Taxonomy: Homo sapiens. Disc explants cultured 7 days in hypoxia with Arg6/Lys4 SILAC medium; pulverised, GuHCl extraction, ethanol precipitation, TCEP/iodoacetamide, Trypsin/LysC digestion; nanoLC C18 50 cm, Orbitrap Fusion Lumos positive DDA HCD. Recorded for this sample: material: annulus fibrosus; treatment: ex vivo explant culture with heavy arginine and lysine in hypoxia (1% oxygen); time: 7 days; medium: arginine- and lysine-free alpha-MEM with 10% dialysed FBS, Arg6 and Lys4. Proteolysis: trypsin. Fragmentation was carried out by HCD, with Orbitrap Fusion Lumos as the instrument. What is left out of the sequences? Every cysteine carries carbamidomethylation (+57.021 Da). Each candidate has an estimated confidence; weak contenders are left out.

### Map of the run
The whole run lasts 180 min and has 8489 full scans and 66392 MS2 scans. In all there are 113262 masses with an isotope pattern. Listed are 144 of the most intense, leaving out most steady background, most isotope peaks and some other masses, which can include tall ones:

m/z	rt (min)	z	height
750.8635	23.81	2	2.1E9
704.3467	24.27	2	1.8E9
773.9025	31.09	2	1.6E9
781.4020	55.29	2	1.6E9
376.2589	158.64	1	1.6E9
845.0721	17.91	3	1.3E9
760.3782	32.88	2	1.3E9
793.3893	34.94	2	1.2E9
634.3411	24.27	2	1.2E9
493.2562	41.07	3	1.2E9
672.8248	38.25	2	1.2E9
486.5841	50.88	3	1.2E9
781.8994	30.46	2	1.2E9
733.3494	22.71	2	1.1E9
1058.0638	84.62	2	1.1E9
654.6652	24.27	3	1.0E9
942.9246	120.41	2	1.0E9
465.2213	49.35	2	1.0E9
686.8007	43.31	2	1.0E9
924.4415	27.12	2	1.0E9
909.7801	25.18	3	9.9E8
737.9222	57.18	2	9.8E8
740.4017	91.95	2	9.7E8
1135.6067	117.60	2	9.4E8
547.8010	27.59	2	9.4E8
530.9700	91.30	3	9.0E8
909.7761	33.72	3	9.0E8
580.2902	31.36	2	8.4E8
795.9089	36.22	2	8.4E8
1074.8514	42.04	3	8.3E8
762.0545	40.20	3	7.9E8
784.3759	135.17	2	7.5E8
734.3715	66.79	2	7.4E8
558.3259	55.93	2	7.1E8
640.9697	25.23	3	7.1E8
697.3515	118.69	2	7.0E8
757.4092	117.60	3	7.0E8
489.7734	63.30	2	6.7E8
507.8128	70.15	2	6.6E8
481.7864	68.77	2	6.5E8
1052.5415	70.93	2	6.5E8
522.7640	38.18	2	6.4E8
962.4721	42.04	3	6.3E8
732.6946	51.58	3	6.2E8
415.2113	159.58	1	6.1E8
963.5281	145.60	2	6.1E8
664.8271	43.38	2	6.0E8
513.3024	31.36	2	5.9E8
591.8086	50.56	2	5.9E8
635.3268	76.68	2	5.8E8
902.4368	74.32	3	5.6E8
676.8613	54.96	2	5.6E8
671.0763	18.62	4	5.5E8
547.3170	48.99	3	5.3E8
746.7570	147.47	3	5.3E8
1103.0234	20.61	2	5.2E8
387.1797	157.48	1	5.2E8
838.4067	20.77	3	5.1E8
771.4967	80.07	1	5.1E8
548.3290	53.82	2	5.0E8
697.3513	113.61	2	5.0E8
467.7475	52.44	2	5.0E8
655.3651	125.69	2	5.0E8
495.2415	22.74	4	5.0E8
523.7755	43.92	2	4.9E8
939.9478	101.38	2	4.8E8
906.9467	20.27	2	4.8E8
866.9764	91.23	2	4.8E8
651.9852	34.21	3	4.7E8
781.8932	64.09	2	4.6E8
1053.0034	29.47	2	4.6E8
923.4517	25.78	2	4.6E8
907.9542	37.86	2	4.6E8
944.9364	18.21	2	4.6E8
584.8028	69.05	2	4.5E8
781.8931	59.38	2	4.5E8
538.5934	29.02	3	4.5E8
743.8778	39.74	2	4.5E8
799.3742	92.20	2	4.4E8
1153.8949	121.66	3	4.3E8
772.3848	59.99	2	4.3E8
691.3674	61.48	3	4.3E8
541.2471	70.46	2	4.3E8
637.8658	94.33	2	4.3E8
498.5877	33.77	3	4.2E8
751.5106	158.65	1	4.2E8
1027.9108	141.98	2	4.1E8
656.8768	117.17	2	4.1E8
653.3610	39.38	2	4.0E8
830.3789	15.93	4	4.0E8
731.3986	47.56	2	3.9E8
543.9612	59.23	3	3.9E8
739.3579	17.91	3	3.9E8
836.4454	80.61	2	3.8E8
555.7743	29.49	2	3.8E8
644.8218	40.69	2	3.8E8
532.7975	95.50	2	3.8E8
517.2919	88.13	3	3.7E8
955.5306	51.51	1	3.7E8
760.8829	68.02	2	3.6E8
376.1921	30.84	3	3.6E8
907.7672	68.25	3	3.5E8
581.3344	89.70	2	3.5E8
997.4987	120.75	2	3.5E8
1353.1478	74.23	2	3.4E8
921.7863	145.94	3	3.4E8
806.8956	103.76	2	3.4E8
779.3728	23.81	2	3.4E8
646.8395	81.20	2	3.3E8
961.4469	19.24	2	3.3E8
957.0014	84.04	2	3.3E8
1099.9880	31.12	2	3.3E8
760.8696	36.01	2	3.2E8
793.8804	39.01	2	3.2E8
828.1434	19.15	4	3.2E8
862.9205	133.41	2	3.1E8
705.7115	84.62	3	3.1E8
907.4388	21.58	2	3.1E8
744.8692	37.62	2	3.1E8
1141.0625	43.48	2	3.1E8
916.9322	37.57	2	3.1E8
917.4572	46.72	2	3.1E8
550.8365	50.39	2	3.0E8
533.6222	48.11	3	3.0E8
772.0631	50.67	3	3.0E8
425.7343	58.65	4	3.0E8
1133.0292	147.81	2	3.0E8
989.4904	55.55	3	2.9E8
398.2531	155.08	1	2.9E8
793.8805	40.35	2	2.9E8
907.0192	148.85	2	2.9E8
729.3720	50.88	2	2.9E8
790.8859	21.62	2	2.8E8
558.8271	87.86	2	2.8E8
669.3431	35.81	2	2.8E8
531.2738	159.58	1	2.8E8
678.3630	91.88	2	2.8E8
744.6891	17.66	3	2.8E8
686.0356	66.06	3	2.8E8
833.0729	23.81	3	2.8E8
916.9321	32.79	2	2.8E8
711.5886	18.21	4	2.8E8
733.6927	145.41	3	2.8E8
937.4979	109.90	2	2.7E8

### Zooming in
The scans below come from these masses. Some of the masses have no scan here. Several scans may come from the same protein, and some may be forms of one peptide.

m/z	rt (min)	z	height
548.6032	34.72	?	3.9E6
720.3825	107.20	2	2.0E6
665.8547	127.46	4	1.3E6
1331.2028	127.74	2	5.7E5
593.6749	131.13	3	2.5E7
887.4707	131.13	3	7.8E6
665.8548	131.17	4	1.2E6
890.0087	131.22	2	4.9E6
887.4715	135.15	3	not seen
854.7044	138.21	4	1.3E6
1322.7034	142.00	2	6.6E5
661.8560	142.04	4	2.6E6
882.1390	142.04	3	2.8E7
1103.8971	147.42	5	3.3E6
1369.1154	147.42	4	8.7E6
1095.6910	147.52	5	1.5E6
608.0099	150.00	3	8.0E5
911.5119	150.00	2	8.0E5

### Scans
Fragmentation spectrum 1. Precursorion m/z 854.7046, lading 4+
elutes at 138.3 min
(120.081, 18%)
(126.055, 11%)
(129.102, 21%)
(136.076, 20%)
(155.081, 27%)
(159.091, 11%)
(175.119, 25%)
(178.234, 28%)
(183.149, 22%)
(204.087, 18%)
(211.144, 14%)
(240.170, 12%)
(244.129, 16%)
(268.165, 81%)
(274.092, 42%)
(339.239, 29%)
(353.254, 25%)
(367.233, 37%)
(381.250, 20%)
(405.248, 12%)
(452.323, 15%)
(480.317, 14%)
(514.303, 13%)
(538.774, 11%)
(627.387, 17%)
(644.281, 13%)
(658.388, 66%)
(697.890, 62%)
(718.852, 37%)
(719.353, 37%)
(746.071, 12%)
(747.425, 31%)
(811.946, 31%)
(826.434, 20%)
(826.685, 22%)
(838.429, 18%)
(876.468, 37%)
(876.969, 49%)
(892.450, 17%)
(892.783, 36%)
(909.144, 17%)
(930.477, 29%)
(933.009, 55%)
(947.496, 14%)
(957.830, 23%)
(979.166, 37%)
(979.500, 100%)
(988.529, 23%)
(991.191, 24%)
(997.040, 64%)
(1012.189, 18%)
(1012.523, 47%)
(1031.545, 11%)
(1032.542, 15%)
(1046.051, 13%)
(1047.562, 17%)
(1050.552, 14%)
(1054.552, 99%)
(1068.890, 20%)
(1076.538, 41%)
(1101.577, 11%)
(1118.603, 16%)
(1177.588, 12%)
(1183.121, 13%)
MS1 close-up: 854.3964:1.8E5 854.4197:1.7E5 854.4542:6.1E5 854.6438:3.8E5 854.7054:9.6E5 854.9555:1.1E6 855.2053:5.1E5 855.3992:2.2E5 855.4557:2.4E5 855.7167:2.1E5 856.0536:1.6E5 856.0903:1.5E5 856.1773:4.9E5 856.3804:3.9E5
Marked peaks: y1+ +R (175.119); y5+ (658.388); y12++ (697.890); y13++ +V (747.425); y14++ +E (811.946); y15++ +E (876.468); y16++ +L (933.009); y17++ +Q (997.040); b2+ +LP (211.144); b3+ +G (268.165); b4+ +L (381.250); b5+ +V (480.317); b6+ +F (627.387); y17-NH3++ (988.529); a2+ (183.149); a3+ (240.170); a4+ (353.254); a5+ (452.323); int. PGLV (367.233); int. PGLVF (514.303); immonium F (120.081); immonium Y (136.076); y15++ isotope (876.969)
Hits: {"LPGLVFLYM[Oxidation]EKNQLEEVPSALPRN[Deamidated]LEQLR at M+2": 0.65}

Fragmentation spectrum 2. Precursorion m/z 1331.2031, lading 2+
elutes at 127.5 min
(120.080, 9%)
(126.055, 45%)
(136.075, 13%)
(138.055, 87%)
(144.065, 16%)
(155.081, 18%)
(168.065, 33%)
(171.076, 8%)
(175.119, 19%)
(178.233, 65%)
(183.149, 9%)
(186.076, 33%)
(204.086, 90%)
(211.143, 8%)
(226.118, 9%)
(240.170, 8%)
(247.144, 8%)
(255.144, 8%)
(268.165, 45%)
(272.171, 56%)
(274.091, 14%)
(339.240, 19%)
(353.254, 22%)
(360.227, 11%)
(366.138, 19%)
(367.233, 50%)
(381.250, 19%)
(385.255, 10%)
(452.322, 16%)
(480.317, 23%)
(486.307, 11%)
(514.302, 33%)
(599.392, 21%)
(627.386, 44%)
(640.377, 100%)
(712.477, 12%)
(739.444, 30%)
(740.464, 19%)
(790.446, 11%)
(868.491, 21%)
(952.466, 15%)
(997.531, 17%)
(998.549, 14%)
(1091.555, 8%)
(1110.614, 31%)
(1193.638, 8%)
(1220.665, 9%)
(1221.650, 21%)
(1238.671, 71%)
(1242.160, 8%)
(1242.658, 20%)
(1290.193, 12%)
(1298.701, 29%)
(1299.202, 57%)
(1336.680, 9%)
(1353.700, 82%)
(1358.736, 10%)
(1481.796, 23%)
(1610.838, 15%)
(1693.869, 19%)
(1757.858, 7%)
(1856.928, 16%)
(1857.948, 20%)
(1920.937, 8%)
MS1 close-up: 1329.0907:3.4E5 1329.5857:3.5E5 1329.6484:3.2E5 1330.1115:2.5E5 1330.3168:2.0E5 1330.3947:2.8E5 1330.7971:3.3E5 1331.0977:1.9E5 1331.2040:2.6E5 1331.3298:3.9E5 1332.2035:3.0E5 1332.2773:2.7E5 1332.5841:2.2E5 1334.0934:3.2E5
Marked peaks: y1+ +R (175.119); y2+ +P (272.171); y3+ +L (385.255); y6+ +PSA (640.377); y7+ +V (739.444); y8+ +E (868.491); y9+ +E (997.531); y10+ +L (1110.614); y11+ +Q (1238.671); y12+ +N[Deamidated] (1353.700); y13+ +K (1481.796); y14+ +E (1610.838); y15+ +M[Oxidation] (1757.858); y16+ +Y (1920.937); b2+ +LP (211.143); b3+ +G (268.165); b4+ +L (381.250); b5+ +V (480.317); b6+ +F (627.386); b7+ +L (740.464); y2-NH3+ (255.144); y11-H2O+ (1220.665); y11-NH3+ (1221.650); y12-NH3+ (1336.680); y15-CH4SO+ (1693.869); y16-CH4SO+ (1856.928); b12-CH4SO+ (1358.736); a2+ (183.149); a3+ (240.170); a4+ (353.254); a5+ (452.322); a6+ (599.392); a7+ (712.477); precursor-CH4SO++ (1298.701); int. PG (155.081); int. VF (247.144); int. LVF (360.227); int. PGLV (367.233); int. PGLVF (514.302); immonium F (120.080); immonium Y (136.075); precursor-CH4SO++ isotope (1299.202)
Hits: {"LPGLVFLYM[Oxidation]EKN[Deamidated]QLEEVPSALPR at M+1": 0.90}

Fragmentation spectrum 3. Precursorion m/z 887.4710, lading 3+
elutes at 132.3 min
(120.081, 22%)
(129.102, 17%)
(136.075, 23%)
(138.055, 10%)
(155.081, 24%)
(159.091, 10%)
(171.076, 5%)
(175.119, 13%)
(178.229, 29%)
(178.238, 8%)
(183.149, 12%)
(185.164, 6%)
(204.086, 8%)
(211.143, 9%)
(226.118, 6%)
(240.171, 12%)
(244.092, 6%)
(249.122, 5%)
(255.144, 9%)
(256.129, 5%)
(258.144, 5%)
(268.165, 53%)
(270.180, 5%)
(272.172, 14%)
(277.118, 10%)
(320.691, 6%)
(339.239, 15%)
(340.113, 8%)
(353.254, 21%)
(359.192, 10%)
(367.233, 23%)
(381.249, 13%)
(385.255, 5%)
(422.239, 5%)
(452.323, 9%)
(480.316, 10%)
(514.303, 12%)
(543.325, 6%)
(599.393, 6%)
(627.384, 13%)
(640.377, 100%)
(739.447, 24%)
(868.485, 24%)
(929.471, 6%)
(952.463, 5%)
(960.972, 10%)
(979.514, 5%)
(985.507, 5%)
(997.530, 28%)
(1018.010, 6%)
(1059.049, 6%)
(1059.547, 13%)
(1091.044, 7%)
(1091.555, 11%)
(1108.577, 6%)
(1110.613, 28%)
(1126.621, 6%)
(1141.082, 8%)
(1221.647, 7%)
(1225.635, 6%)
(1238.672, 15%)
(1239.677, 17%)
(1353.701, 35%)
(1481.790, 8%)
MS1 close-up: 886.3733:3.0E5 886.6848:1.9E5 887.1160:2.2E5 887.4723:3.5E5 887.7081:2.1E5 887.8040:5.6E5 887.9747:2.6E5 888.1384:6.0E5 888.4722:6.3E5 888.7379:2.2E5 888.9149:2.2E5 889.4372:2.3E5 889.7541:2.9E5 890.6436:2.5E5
Marked peaks: y1+ +R (175.119); y2+ +P (272.172); y3+ +L (385.255); y5+ +SA (543.325); y6+ +P (640.377); y6++ (320.691); y7+ +V (739.447); y8+ +E (868.485); y9+ +E (997.530); y10+ +L (1110.613); y11+ +Q (1238.672); y12+ +N[Deamidated] (1353.701); y13+ +K (1481.790); y16++ +YM[Oxidation]E (960.972); y18++ +FL (1091.044); y21++ +GLV (1225.635); b2+ +LP (211.143); b3+ +G (268.165); b4+ +L (381.249); b5+ +V (480.316); b6+ +F (627.384); b18++ (1059.547); y2-NH3+ (255.144); y9-H2O+ (979.514); y11-NH3+ (1221.647); y18-CH4SO++ (1059.049); a2+ (183.149); a3+ (240.171); a4+ (353.254); a5+ (452.323); a6+ (599.393); int. PG (155.081); int. N[Deamidated]Q (244.092); int. PSA (256.129); int. EK (258.144); int. GLV (270.180); int. PGLV (367.233); int. PGLVF (514.303); immonium F (120.081); immonium Y (136.075); y18++ isotope (1091.555); y11+ isotope (1239.677)
Hits: {"LPGLVFLYM[Oxidation]EKN[Deamidated]QLEEVPSALPR": 0.90, "LPGLVFLYM[Oxidation]EKNQ[Deamidated]LEEVPSALPR": 0.10}

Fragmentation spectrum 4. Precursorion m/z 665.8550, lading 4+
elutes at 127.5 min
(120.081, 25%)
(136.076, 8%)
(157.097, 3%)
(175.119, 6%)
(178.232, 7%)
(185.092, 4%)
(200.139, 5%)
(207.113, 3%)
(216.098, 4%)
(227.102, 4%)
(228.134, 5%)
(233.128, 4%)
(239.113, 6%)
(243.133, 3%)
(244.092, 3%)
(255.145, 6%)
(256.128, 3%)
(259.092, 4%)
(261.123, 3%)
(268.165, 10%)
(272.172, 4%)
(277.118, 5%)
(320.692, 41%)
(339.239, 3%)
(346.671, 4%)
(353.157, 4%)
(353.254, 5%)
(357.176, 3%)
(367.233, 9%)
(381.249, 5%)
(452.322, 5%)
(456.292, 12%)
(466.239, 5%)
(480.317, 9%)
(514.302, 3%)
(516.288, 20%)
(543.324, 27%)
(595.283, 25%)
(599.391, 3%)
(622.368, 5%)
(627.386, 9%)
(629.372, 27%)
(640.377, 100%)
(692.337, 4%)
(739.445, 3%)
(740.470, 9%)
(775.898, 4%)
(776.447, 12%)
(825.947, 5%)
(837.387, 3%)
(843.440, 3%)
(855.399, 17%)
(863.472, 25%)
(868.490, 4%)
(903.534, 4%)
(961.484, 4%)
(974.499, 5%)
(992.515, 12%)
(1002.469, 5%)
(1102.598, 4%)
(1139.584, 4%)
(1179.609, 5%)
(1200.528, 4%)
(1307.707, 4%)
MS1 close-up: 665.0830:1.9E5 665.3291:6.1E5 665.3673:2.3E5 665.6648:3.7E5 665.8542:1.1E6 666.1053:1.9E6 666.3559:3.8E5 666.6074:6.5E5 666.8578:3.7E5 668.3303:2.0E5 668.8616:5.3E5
The same neutral mass as scan 3, at another charge, but 5 min earlier. The peaks in common include that scan's b6+, y1+, y2+, y5+, y6+, y6++, y7+ and y8+.
Marked peaks: y1+ +R (175.119); y2+ +P (272.172); y4+ +AL (456.292); y5+ +S (543.324); y6+ +P (640.377); y6++ (320.692); y7+ +V (739.445); y8+ +E (868.490); b3+ +LPG (268.165); b4+ +L (381.249); b5+ +V (480.317); b6+ +F (627.386); b7+ +L (740.470); b8+ +Y (903.534); b10+ +M[Oxidation]E (1179.609); b11+ +K (1307.707); b13++ +N[Deamidated]Q (775.898); b16++ +LEE (961.484); y2-NH3+ (255.145); y6-H2O+ (622.368); a4+ (353.254); a5+ (452.322); a6+ (599.391); int. PS-CO (157.097); int. PS (185.092); int. N[Deamidated]Q-CO (216.098); int. LE (243.133); int. N[Deamidated]Q (244.092); int. PSA (256.128); int. EE (259.092); int. N[Deamidated]QL (357.176); int. PGLV (367.233); int. PGLVF (514.302); immonium F (120.081); immonium Y (136.076)
Hits: {"LPGLVFLYM[Oxidation]EKN[Deamidated]QLEEVPSALPR": 0.65, "LPGLVFLYM[Oxidation]EKNQ[Deamidated]LEEVPSALPR": 0.35}

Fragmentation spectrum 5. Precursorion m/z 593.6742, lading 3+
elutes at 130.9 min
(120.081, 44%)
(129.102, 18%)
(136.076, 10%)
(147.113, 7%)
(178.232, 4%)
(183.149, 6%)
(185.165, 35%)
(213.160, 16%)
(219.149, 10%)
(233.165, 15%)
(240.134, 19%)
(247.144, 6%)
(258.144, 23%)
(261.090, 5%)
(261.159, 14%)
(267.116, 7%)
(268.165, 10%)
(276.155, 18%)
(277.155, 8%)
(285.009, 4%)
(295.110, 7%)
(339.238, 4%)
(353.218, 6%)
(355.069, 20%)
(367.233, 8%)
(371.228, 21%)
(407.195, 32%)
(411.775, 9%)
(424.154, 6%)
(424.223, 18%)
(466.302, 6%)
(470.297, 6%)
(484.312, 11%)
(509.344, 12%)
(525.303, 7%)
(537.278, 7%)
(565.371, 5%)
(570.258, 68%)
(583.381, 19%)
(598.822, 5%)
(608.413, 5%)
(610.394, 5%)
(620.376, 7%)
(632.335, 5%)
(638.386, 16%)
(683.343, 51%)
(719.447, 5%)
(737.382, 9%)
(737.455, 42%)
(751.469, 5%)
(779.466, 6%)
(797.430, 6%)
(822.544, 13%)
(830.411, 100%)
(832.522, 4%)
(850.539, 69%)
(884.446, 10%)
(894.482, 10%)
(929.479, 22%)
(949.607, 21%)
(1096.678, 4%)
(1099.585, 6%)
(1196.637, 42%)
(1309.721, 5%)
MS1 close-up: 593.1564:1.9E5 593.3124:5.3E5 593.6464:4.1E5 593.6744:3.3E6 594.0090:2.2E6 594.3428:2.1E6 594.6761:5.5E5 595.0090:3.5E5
Marked peaks: y1+ +K (147.113); y2+ +E (276.155); y3+ +M (407.195); y4+ +Y (570.258); y5+ +L (683.343); y6+ +F (830.411); y7+ +V (929.479); y9+ +GL (1099.585); y10+ +P (1196.637); y10++ (598.822); y11+ +L (1309.721); b2+ +VL (213.160); b4+ +EK (470.297); b5+ +L (583.381); b7+ +PG (737.455); b8+ +L (850.539); b9+ +V (949.607); b10+ +F (1096.678); y1-H2O+ (129.102); y2-H2O+ (258.144); b5-H2O+ (565.371); b7-H2O+ (719.447); b8-H2O+ (832.522); b9-H2O++ (466.302); a2+ (185.165); a8+ (822.544); int. VF-CO (219.149); int. FL-CO (233.165); int. VF (247.144); int. ME (261.090); int. FL (261.159); int. YM-CO (267.116); int. LPG (268.165); int. LY (277.155); int. YM (295.110); int. KLP (339.238); int. LEK-H2O (353.218); int. PGLV (367.233); int. LEK (371.228); int. YME (424.154); int. FLY (424.223); int. LEKL (484.312); immonium F (120.081); immonium Y (136.076)
Hits: {"VLEKLPGLVFLYMEK": 0.99}
Likely co-fragmented peptide: KPDDLPAFPLFSAFGR (3+, m/z 593.31): y5+ (537.278); b7+ (737.382); y7+ (797.430); b8+ (884.446); y8+ (894.482)

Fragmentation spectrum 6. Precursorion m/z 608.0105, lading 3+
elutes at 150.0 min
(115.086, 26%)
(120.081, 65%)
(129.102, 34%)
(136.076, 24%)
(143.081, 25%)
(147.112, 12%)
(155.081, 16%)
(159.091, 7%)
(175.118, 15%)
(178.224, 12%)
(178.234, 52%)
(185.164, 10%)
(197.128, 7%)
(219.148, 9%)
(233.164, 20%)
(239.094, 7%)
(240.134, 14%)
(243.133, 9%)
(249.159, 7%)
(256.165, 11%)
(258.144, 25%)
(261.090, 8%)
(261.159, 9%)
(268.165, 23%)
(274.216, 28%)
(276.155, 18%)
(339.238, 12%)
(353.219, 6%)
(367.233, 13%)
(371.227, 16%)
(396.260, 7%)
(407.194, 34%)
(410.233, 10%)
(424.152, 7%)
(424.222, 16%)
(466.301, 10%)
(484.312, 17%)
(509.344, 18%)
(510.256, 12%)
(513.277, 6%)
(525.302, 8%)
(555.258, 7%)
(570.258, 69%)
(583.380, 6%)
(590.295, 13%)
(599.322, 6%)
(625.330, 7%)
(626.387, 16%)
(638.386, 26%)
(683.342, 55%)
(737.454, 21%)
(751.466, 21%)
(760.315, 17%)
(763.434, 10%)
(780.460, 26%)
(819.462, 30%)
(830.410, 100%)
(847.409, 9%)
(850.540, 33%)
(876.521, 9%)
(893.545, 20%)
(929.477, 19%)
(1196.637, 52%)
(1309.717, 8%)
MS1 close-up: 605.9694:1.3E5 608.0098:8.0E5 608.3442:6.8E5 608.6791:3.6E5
Relative to scan 5, this peptide measures about 43.01 Da heavier. Shared peaks include that scan's y2+, y3+, y4+, y5+, y6+, y7+, y10+ and y11+. Moved by the same mass: that scan's b2+ to 256.165, b5+ to 626.387, b7+ to 780.460, b8+ to 893.545.
Marked peaks: y1+ +K (147.112); y2+ +E (276.155); y3+ +M (407.194); y4+ +Y (570.258); y5+ +L (683.342); y6+ +F (830.410); y7+ +V (929.477); y10+ +PGL (1196.637); y11+ +L (1309.717); b1+ +[Carbamyl]-V (143.081); b2+ +L (256.165); b5+ +EKL (626.387); b7+ +PG (780.460); b8+ +L (893.545); y1-H2O+ (129.102); y2-H2O+ (258.144); b6-H2O++ (353.219); b7-NH3+ (763.434); b8-NH3+ (876.521); a1+ (115.086); int. PG (155.081); int. FL-CO (233.164); int. LE (243.133); int. ME (261.090); int. FL (261.159); int. LPG (268.165); int. KLP (339.238); int. PGLV (367.233); int. LEK (371.227); int. KLPG (396.260); int. YME (424.152); int. FLY (424.222); int. LEKL (484.312); immonium F (120.081); immonium Y (136.076)
Hits: {"[Carbamyl]-VLEKLPGLVFLYMEK": 0.85}

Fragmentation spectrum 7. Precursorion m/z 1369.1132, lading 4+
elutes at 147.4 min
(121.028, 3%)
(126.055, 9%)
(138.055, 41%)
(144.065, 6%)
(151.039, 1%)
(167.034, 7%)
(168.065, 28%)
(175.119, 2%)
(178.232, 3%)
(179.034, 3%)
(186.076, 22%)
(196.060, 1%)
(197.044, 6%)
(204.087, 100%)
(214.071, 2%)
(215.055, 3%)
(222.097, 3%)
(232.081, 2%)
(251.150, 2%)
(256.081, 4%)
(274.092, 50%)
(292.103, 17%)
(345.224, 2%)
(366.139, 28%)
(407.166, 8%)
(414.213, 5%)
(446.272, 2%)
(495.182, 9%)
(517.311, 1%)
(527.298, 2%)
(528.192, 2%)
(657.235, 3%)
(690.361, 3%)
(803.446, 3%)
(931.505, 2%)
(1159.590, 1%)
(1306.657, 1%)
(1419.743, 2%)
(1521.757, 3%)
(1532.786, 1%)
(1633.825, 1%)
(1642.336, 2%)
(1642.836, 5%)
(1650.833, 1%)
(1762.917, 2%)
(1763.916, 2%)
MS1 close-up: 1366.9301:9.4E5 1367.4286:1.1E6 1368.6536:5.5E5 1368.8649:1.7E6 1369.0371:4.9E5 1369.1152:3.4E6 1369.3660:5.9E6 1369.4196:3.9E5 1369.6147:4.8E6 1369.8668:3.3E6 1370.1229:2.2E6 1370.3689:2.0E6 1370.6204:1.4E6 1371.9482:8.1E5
Marked peaks: none
Hits: unidentified

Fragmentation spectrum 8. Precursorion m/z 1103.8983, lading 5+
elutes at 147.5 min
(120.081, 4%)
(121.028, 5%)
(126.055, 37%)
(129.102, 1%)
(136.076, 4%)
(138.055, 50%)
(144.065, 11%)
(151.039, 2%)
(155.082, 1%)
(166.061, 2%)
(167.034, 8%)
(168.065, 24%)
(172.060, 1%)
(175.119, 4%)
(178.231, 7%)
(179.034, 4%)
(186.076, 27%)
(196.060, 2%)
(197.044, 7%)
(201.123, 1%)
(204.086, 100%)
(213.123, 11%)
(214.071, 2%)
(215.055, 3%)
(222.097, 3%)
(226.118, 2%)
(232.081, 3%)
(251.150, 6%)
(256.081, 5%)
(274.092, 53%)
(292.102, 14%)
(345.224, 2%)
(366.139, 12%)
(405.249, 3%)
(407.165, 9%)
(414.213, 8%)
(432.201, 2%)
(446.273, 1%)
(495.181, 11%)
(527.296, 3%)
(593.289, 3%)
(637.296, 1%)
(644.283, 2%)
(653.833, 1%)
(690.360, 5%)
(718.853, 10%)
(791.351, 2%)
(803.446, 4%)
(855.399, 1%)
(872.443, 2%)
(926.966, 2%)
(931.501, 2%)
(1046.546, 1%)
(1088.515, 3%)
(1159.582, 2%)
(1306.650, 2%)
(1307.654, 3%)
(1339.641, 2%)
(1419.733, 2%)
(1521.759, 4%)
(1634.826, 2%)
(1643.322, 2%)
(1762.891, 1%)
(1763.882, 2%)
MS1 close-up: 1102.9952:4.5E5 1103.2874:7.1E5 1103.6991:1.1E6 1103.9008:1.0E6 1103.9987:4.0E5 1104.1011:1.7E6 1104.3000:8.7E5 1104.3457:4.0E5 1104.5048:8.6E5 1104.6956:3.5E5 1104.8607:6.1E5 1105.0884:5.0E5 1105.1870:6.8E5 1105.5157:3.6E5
Marked peaks: none
Hits: unknown

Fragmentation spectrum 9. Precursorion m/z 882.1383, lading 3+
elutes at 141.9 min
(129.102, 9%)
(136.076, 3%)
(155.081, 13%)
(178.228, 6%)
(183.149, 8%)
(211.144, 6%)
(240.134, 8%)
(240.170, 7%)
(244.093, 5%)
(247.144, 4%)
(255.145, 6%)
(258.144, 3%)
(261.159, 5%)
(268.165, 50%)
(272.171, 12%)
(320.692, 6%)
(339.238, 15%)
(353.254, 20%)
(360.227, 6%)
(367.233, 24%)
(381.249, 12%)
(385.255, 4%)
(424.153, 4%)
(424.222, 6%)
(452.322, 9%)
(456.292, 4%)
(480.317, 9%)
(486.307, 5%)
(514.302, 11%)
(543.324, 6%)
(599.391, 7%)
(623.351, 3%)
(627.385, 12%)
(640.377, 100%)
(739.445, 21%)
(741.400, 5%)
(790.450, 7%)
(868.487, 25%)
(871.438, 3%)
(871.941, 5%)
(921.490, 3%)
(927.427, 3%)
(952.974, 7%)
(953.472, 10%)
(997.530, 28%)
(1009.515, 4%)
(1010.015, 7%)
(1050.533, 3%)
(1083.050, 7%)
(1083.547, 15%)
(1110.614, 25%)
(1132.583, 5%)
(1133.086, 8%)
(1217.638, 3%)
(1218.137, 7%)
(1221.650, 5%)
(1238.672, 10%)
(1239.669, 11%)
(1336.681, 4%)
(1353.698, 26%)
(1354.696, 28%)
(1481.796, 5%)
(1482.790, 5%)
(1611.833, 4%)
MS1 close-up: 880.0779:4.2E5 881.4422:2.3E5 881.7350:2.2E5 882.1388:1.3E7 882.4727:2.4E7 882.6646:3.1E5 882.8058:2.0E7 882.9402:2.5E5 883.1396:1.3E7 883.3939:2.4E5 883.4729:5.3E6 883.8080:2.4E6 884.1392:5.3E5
Against scan 3, this peptide measures about 16.00 Da lighter. The peaks in common include scan 3's y6++, y7+, y8+, y9+, y10+, y11+, y12+ and y13+. Shifted by that mass, divided by the ion's charge: scan 3's y16++ to 952.974, y18++ to 1083.050, y21++ to 1217.638.
Marked peaks: y2+ +PR (272.171); y3+ +L (385.255); y4+ +A (456.292); y5+ +S (543.324); y6+ +P (640.377); y6++ (320.692); y7+ +V (739.445); y8+ +E (868.487); y9+ +E (997.530); y10+ +L (1110.614); y11+ +Q (1238.672); y12+ +N[Deamidated] (1353.698); y13+ +K (1481.796); y13++ (741.400); y15++ +ME (871.438); y16++ +Y (952.974); y17++ +L (1009.515); y18++ +F (1083.050); y19++ +V (1132.583); y21++ +GL (1217.638); b2+ +LP (211.144); b3+ +G (268.165); b4+ +L (381.249); b5+ +V (480.317); b6+ +F (627.385); y2-NH3+ (255.145); y6-NH3+ (623.351); y11-NH3+ (1221.650); y12-NH3+ (1336.681); a2+ (183.149); a3+ (240.170); a4+ (353.254); a5+ (452.322); a6+ (599.391); int. PG (155.081); int. EK-H2O (240.134); int. N[Deamidated]Q (244.093); int. VF (247.144); int. EK (258.144); int. FL (261.159); int. LVF (360.227); int. PGLV (367.233); int. YME (424.153); int. FLY (424.222); int. PGLVF (514.302); immonium Y (136.076); y15++ isotope (871.941); y16++ isotope (953.472); y17++ isotope (1010.015); y18++ isotope (1083.547); y19++ isotope (1133.086); y21++ isotope (1218.137); y11+ isotope (1239.669); y12+ isotope (1354.696); y13+ isotope (1482.790)
Hits: {"LPGLVFLYMEKN[Deamidated]QLEEVPSALPR": 0.85, "LPGLVFLYMEKNQ[Deamidated]LEEVPSALPR": 0.10}

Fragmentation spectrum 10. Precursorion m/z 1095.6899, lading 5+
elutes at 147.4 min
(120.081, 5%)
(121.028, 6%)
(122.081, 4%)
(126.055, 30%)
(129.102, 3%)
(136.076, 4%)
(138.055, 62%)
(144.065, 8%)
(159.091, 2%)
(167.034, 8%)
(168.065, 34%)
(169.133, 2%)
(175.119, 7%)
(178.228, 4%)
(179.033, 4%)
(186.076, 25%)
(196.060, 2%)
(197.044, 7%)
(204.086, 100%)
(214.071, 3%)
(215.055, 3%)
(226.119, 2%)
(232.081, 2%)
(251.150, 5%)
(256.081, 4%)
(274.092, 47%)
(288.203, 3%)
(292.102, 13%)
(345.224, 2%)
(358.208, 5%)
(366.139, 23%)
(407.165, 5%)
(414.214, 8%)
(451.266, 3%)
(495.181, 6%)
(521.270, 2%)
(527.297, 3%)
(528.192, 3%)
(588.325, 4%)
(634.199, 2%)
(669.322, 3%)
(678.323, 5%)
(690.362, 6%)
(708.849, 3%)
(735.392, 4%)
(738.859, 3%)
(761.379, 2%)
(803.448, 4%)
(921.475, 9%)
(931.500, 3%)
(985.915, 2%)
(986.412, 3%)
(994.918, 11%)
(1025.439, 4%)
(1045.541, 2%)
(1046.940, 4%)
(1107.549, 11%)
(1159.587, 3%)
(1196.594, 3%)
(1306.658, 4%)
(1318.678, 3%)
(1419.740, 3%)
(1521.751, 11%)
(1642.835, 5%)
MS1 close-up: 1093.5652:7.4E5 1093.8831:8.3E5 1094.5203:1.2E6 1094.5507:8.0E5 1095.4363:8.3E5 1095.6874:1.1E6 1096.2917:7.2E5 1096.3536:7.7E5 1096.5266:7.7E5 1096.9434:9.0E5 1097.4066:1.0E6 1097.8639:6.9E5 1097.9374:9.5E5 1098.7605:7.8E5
Marked peaks: none
Hits: no peptide assigned

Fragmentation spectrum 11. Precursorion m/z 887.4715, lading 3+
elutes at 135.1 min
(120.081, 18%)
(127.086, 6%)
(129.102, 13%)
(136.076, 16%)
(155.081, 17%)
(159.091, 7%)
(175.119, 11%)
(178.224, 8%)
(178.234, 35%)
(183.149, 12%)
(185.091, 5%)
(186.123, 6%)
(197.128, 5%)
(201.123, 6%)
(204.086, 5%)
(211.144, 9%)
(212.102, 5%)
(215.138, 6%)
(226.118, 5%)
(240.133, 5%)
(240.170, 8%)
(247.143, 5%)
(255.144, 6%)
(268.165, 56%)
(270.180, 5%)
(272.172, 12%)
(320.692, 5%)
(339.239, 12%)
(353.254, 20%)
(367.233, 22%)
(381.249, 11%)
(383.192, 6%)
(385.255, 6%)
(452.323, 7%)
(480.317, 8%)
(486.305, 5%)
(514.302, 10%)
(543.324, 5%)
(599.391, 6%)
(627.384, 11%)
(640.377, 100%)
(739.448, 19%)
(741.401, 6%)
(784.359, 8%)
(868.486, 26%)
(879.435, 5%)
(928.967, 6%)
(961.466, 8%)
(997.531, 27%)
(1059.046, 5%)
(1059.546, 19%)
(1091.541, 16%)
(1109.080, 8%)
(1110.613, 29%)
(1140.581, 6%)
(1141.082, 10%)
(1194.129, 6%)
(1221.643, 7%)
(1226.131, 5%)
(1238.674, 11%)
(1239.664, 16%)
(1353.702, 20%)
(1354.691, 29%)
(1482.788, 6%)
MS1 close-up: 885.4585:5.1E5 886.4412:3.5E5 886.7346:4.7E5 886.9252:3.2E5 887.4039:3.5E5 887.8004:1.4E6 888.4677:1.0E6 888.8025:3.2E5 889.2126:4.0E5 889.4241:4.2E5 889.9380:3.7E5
The same precursor as scan 3, but 3 min later. Shared peaks include scan 3's y6+, y6++, y7+, y8+, y9+, y10+, y11+ and y12+.
Marked peaks: y1+ +R (175.119); y2+ +P (272.172); y3+ +L (385.255); y5+ +SA (543.324); y6+ +P (640.377); y6++ (320.692); y7+ +V (739.448); y8+ +E (868.486); y9+ +E (997.531); y10+ +L (1110.613); y11+ +Q (1238.674); y12+ +N[Deamidated] (1353.702); y13++ +K (741.401); y15++ +M[Oxidation]E (879.435); y19++ (1140.581); b2+ +LP (211.144); b3+ +G (268.165); b4+ +L (381.249); b5+ +V (480.317); b6+ +F (627.384); b18++ (1059.546); y2-NH3+ (255.144); y11-NH3+ (1221.643); a2+ (183.149); a3+ (240.170); a4+ (353.254); a5+ (452.323); a6+ (599.391); int. PG-CO (127.086); int. PG (155.081); int. PS (185.091); int. VP (197.128); int. VF (247.143); int. GLV (270.180); int. PGLV (367.233); int. PGLVF (514.302); immonium F (120.081); immonium Y (136.076); y19++ isotope (1141.082)
Hits: {"LPGLVFLYM[Oxidation]EKN[Deamidated]QLEEVPSALPR": 0.75, "LPGLVFLYM[Oxidation]EKNQ[Deamidated]LEEVPSALPR": 0.20}

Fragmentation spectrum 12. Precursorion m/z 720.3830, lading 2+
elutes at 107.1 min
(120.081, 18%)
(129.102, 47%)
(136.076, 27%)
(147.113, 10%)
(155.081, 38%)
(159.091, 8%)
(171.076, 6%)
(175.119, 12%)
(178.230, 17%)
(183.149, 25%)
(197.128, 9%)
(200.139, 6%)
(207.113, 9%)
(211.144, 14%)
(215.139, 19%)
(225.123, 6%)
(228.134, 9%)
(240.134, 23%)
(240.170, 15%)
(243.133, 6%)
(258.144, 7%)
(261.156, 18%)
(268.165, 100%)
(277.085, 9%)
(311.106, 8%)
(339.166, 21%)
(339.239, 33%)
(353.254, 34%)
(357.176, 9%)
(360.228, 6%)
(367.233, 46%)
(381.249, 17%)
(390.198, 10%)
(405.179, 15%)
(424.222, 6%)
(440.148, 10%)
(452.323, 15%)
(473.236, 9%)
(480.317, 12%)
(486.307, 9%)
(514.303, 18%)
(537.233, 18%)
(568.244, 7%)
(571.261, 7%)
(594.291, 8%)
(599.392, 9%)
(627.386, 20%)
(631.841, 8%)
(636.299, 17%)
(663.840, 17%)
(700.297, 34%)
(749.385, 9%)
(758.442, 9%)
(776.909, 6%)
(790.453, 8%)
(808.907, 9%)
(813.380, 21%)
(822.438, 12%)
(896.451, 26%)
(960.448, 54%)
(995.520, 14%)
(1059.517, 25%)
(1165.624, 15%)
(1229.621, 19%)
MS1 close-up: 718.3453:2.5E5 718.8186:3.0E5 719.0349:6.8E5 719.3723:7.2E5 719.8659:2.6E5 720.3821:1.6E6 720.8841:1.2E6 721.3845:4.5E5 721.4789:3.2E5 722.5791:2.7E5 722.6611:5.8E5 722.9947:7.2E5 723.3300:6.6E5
Relative to scan 3, the neutral mass is about 1220.64 Da lighter. Shared peaks include that scan's b2+, b3+, b4+, b5+ and b6+. Shifted by that mass: that scan's y13+ to 261.156 (y2+ here).
Marked peaks: y2+ +KN (261.156); y3+ +E (390.198); y4+ +M[Oxidation] (537.233); y5+ +Y (700.297); y6+ +L (813.380); y7+ +F (960.448); y8+ +V (1059.517); y10+ +GL (1229.621); y11++ +P (663.840); b2+ +LP (211.144); b3+ +G (268.165); b4+ +L (381.249); b5+ +V (480.317); b6+ +F (627.386); y4-CH4SO+ (473.236); y5-CH4SO+ (636.299); y6-CH4SO+ (749.385); y7-CH4SO+ (896.451); y8-CH4SO+ (995.520); y10-CH4SO+ (1165.624); y11-CH4SO++ (631.841); a2+ (183.149); a3+ (240.170); a4+ (353.254); a5+ (452.323); a6+ (599.392); int. PG (155.081); int. EK-H2O (240.134); int. EK (258.144); int. M[Oxidation]E (277.085); int. YM[Oxidation] (311.106); int. LVF (360.228); int. PGLV (367.233); int. M[Oxidation]EK (405.179); int. FLY (424.222); int. YM[Oxidation]E (440.148); int. PGLVF (514.303); int. YM[Oxidation]EK (568.244); int. FLYM[Oxidation] (571.261); immonium F (120.081); immonium Y (136.076)
Hits: {"LPGLVFLYM[Oxidation]EKN": 0.99}

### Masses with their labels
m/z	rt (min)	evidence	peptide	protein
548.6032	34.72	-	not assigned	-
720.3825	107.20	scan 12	LPGLVFLYM[Oxidation]EKN	PRELP
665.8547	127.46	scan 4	LPGLVFLYM[Oxidation]EKN[Deamidated]QLEEVPSALPR (site uncertain)	PRELP
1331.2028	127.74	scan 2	LPGLVFLYM[Oxidation]EKN[Deamidated]QLEEVPSALPR at M+1	PRELP
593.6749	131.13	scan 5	VLEKLPGLVFLYMEK	PRELP
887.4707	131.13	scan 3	LPGLVFLYM[Oxidation]EKN[Deamidated]QLEEVPSALPR (site uncertain)	PRELP
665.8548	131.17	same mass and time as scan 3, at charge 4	LPGLVFLYM[Oxidation]EKN[Deamidated]QLEEVPSALPR (site uncertain)	PRELP
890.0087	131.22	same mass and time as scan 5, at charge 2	VLEKLPGLVFLYMEK	PRELP
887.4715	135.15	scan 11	LPGLVFLYM[Oxidation]EKN[Deamidated]QLEEVPSALPR (site uncertain)	PRELP
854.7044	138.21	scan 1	LPGLVFLYM[Oxidation]EKNQLEEVPSALPRN[Deamidated]LEQLR at M+2 (uncertain)	PRELP, if the peptide is right
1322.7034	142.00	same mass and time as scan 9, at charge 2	LPGLVFLYMEKN[Deamidated]QLEEVPSALPR (site uncertain)	PRELP
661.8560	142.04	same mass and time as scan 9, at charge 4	LPGLVFLYMEKN[Deamidated]QLEEVPSALPR (site uncertain)	PRELP
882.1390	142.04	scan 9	LPGLVFLYMEKN[Deamidated]QLEEVPSALPR (site uncertain)	PRELP
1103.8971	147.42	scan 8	not assigned	-
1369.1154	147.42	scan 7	not assigned	-
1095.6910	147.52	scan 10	not assigned	-
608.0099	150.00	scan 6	[Carbamyl]-VLEKLPGLVFLYMEK	PRELP
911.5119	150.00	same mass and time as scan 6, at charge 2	[Carbamyl]-VLEKLPGLVFLYMEK	PRELP

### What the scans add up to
- Scans 2, 3, 4, 5, 6, 9, 11 and 12: 3 peptides of Prolargin (PRELP, P51888). These scans cover residues 145-171 of its 382 residues. Scan 1 may belong here too.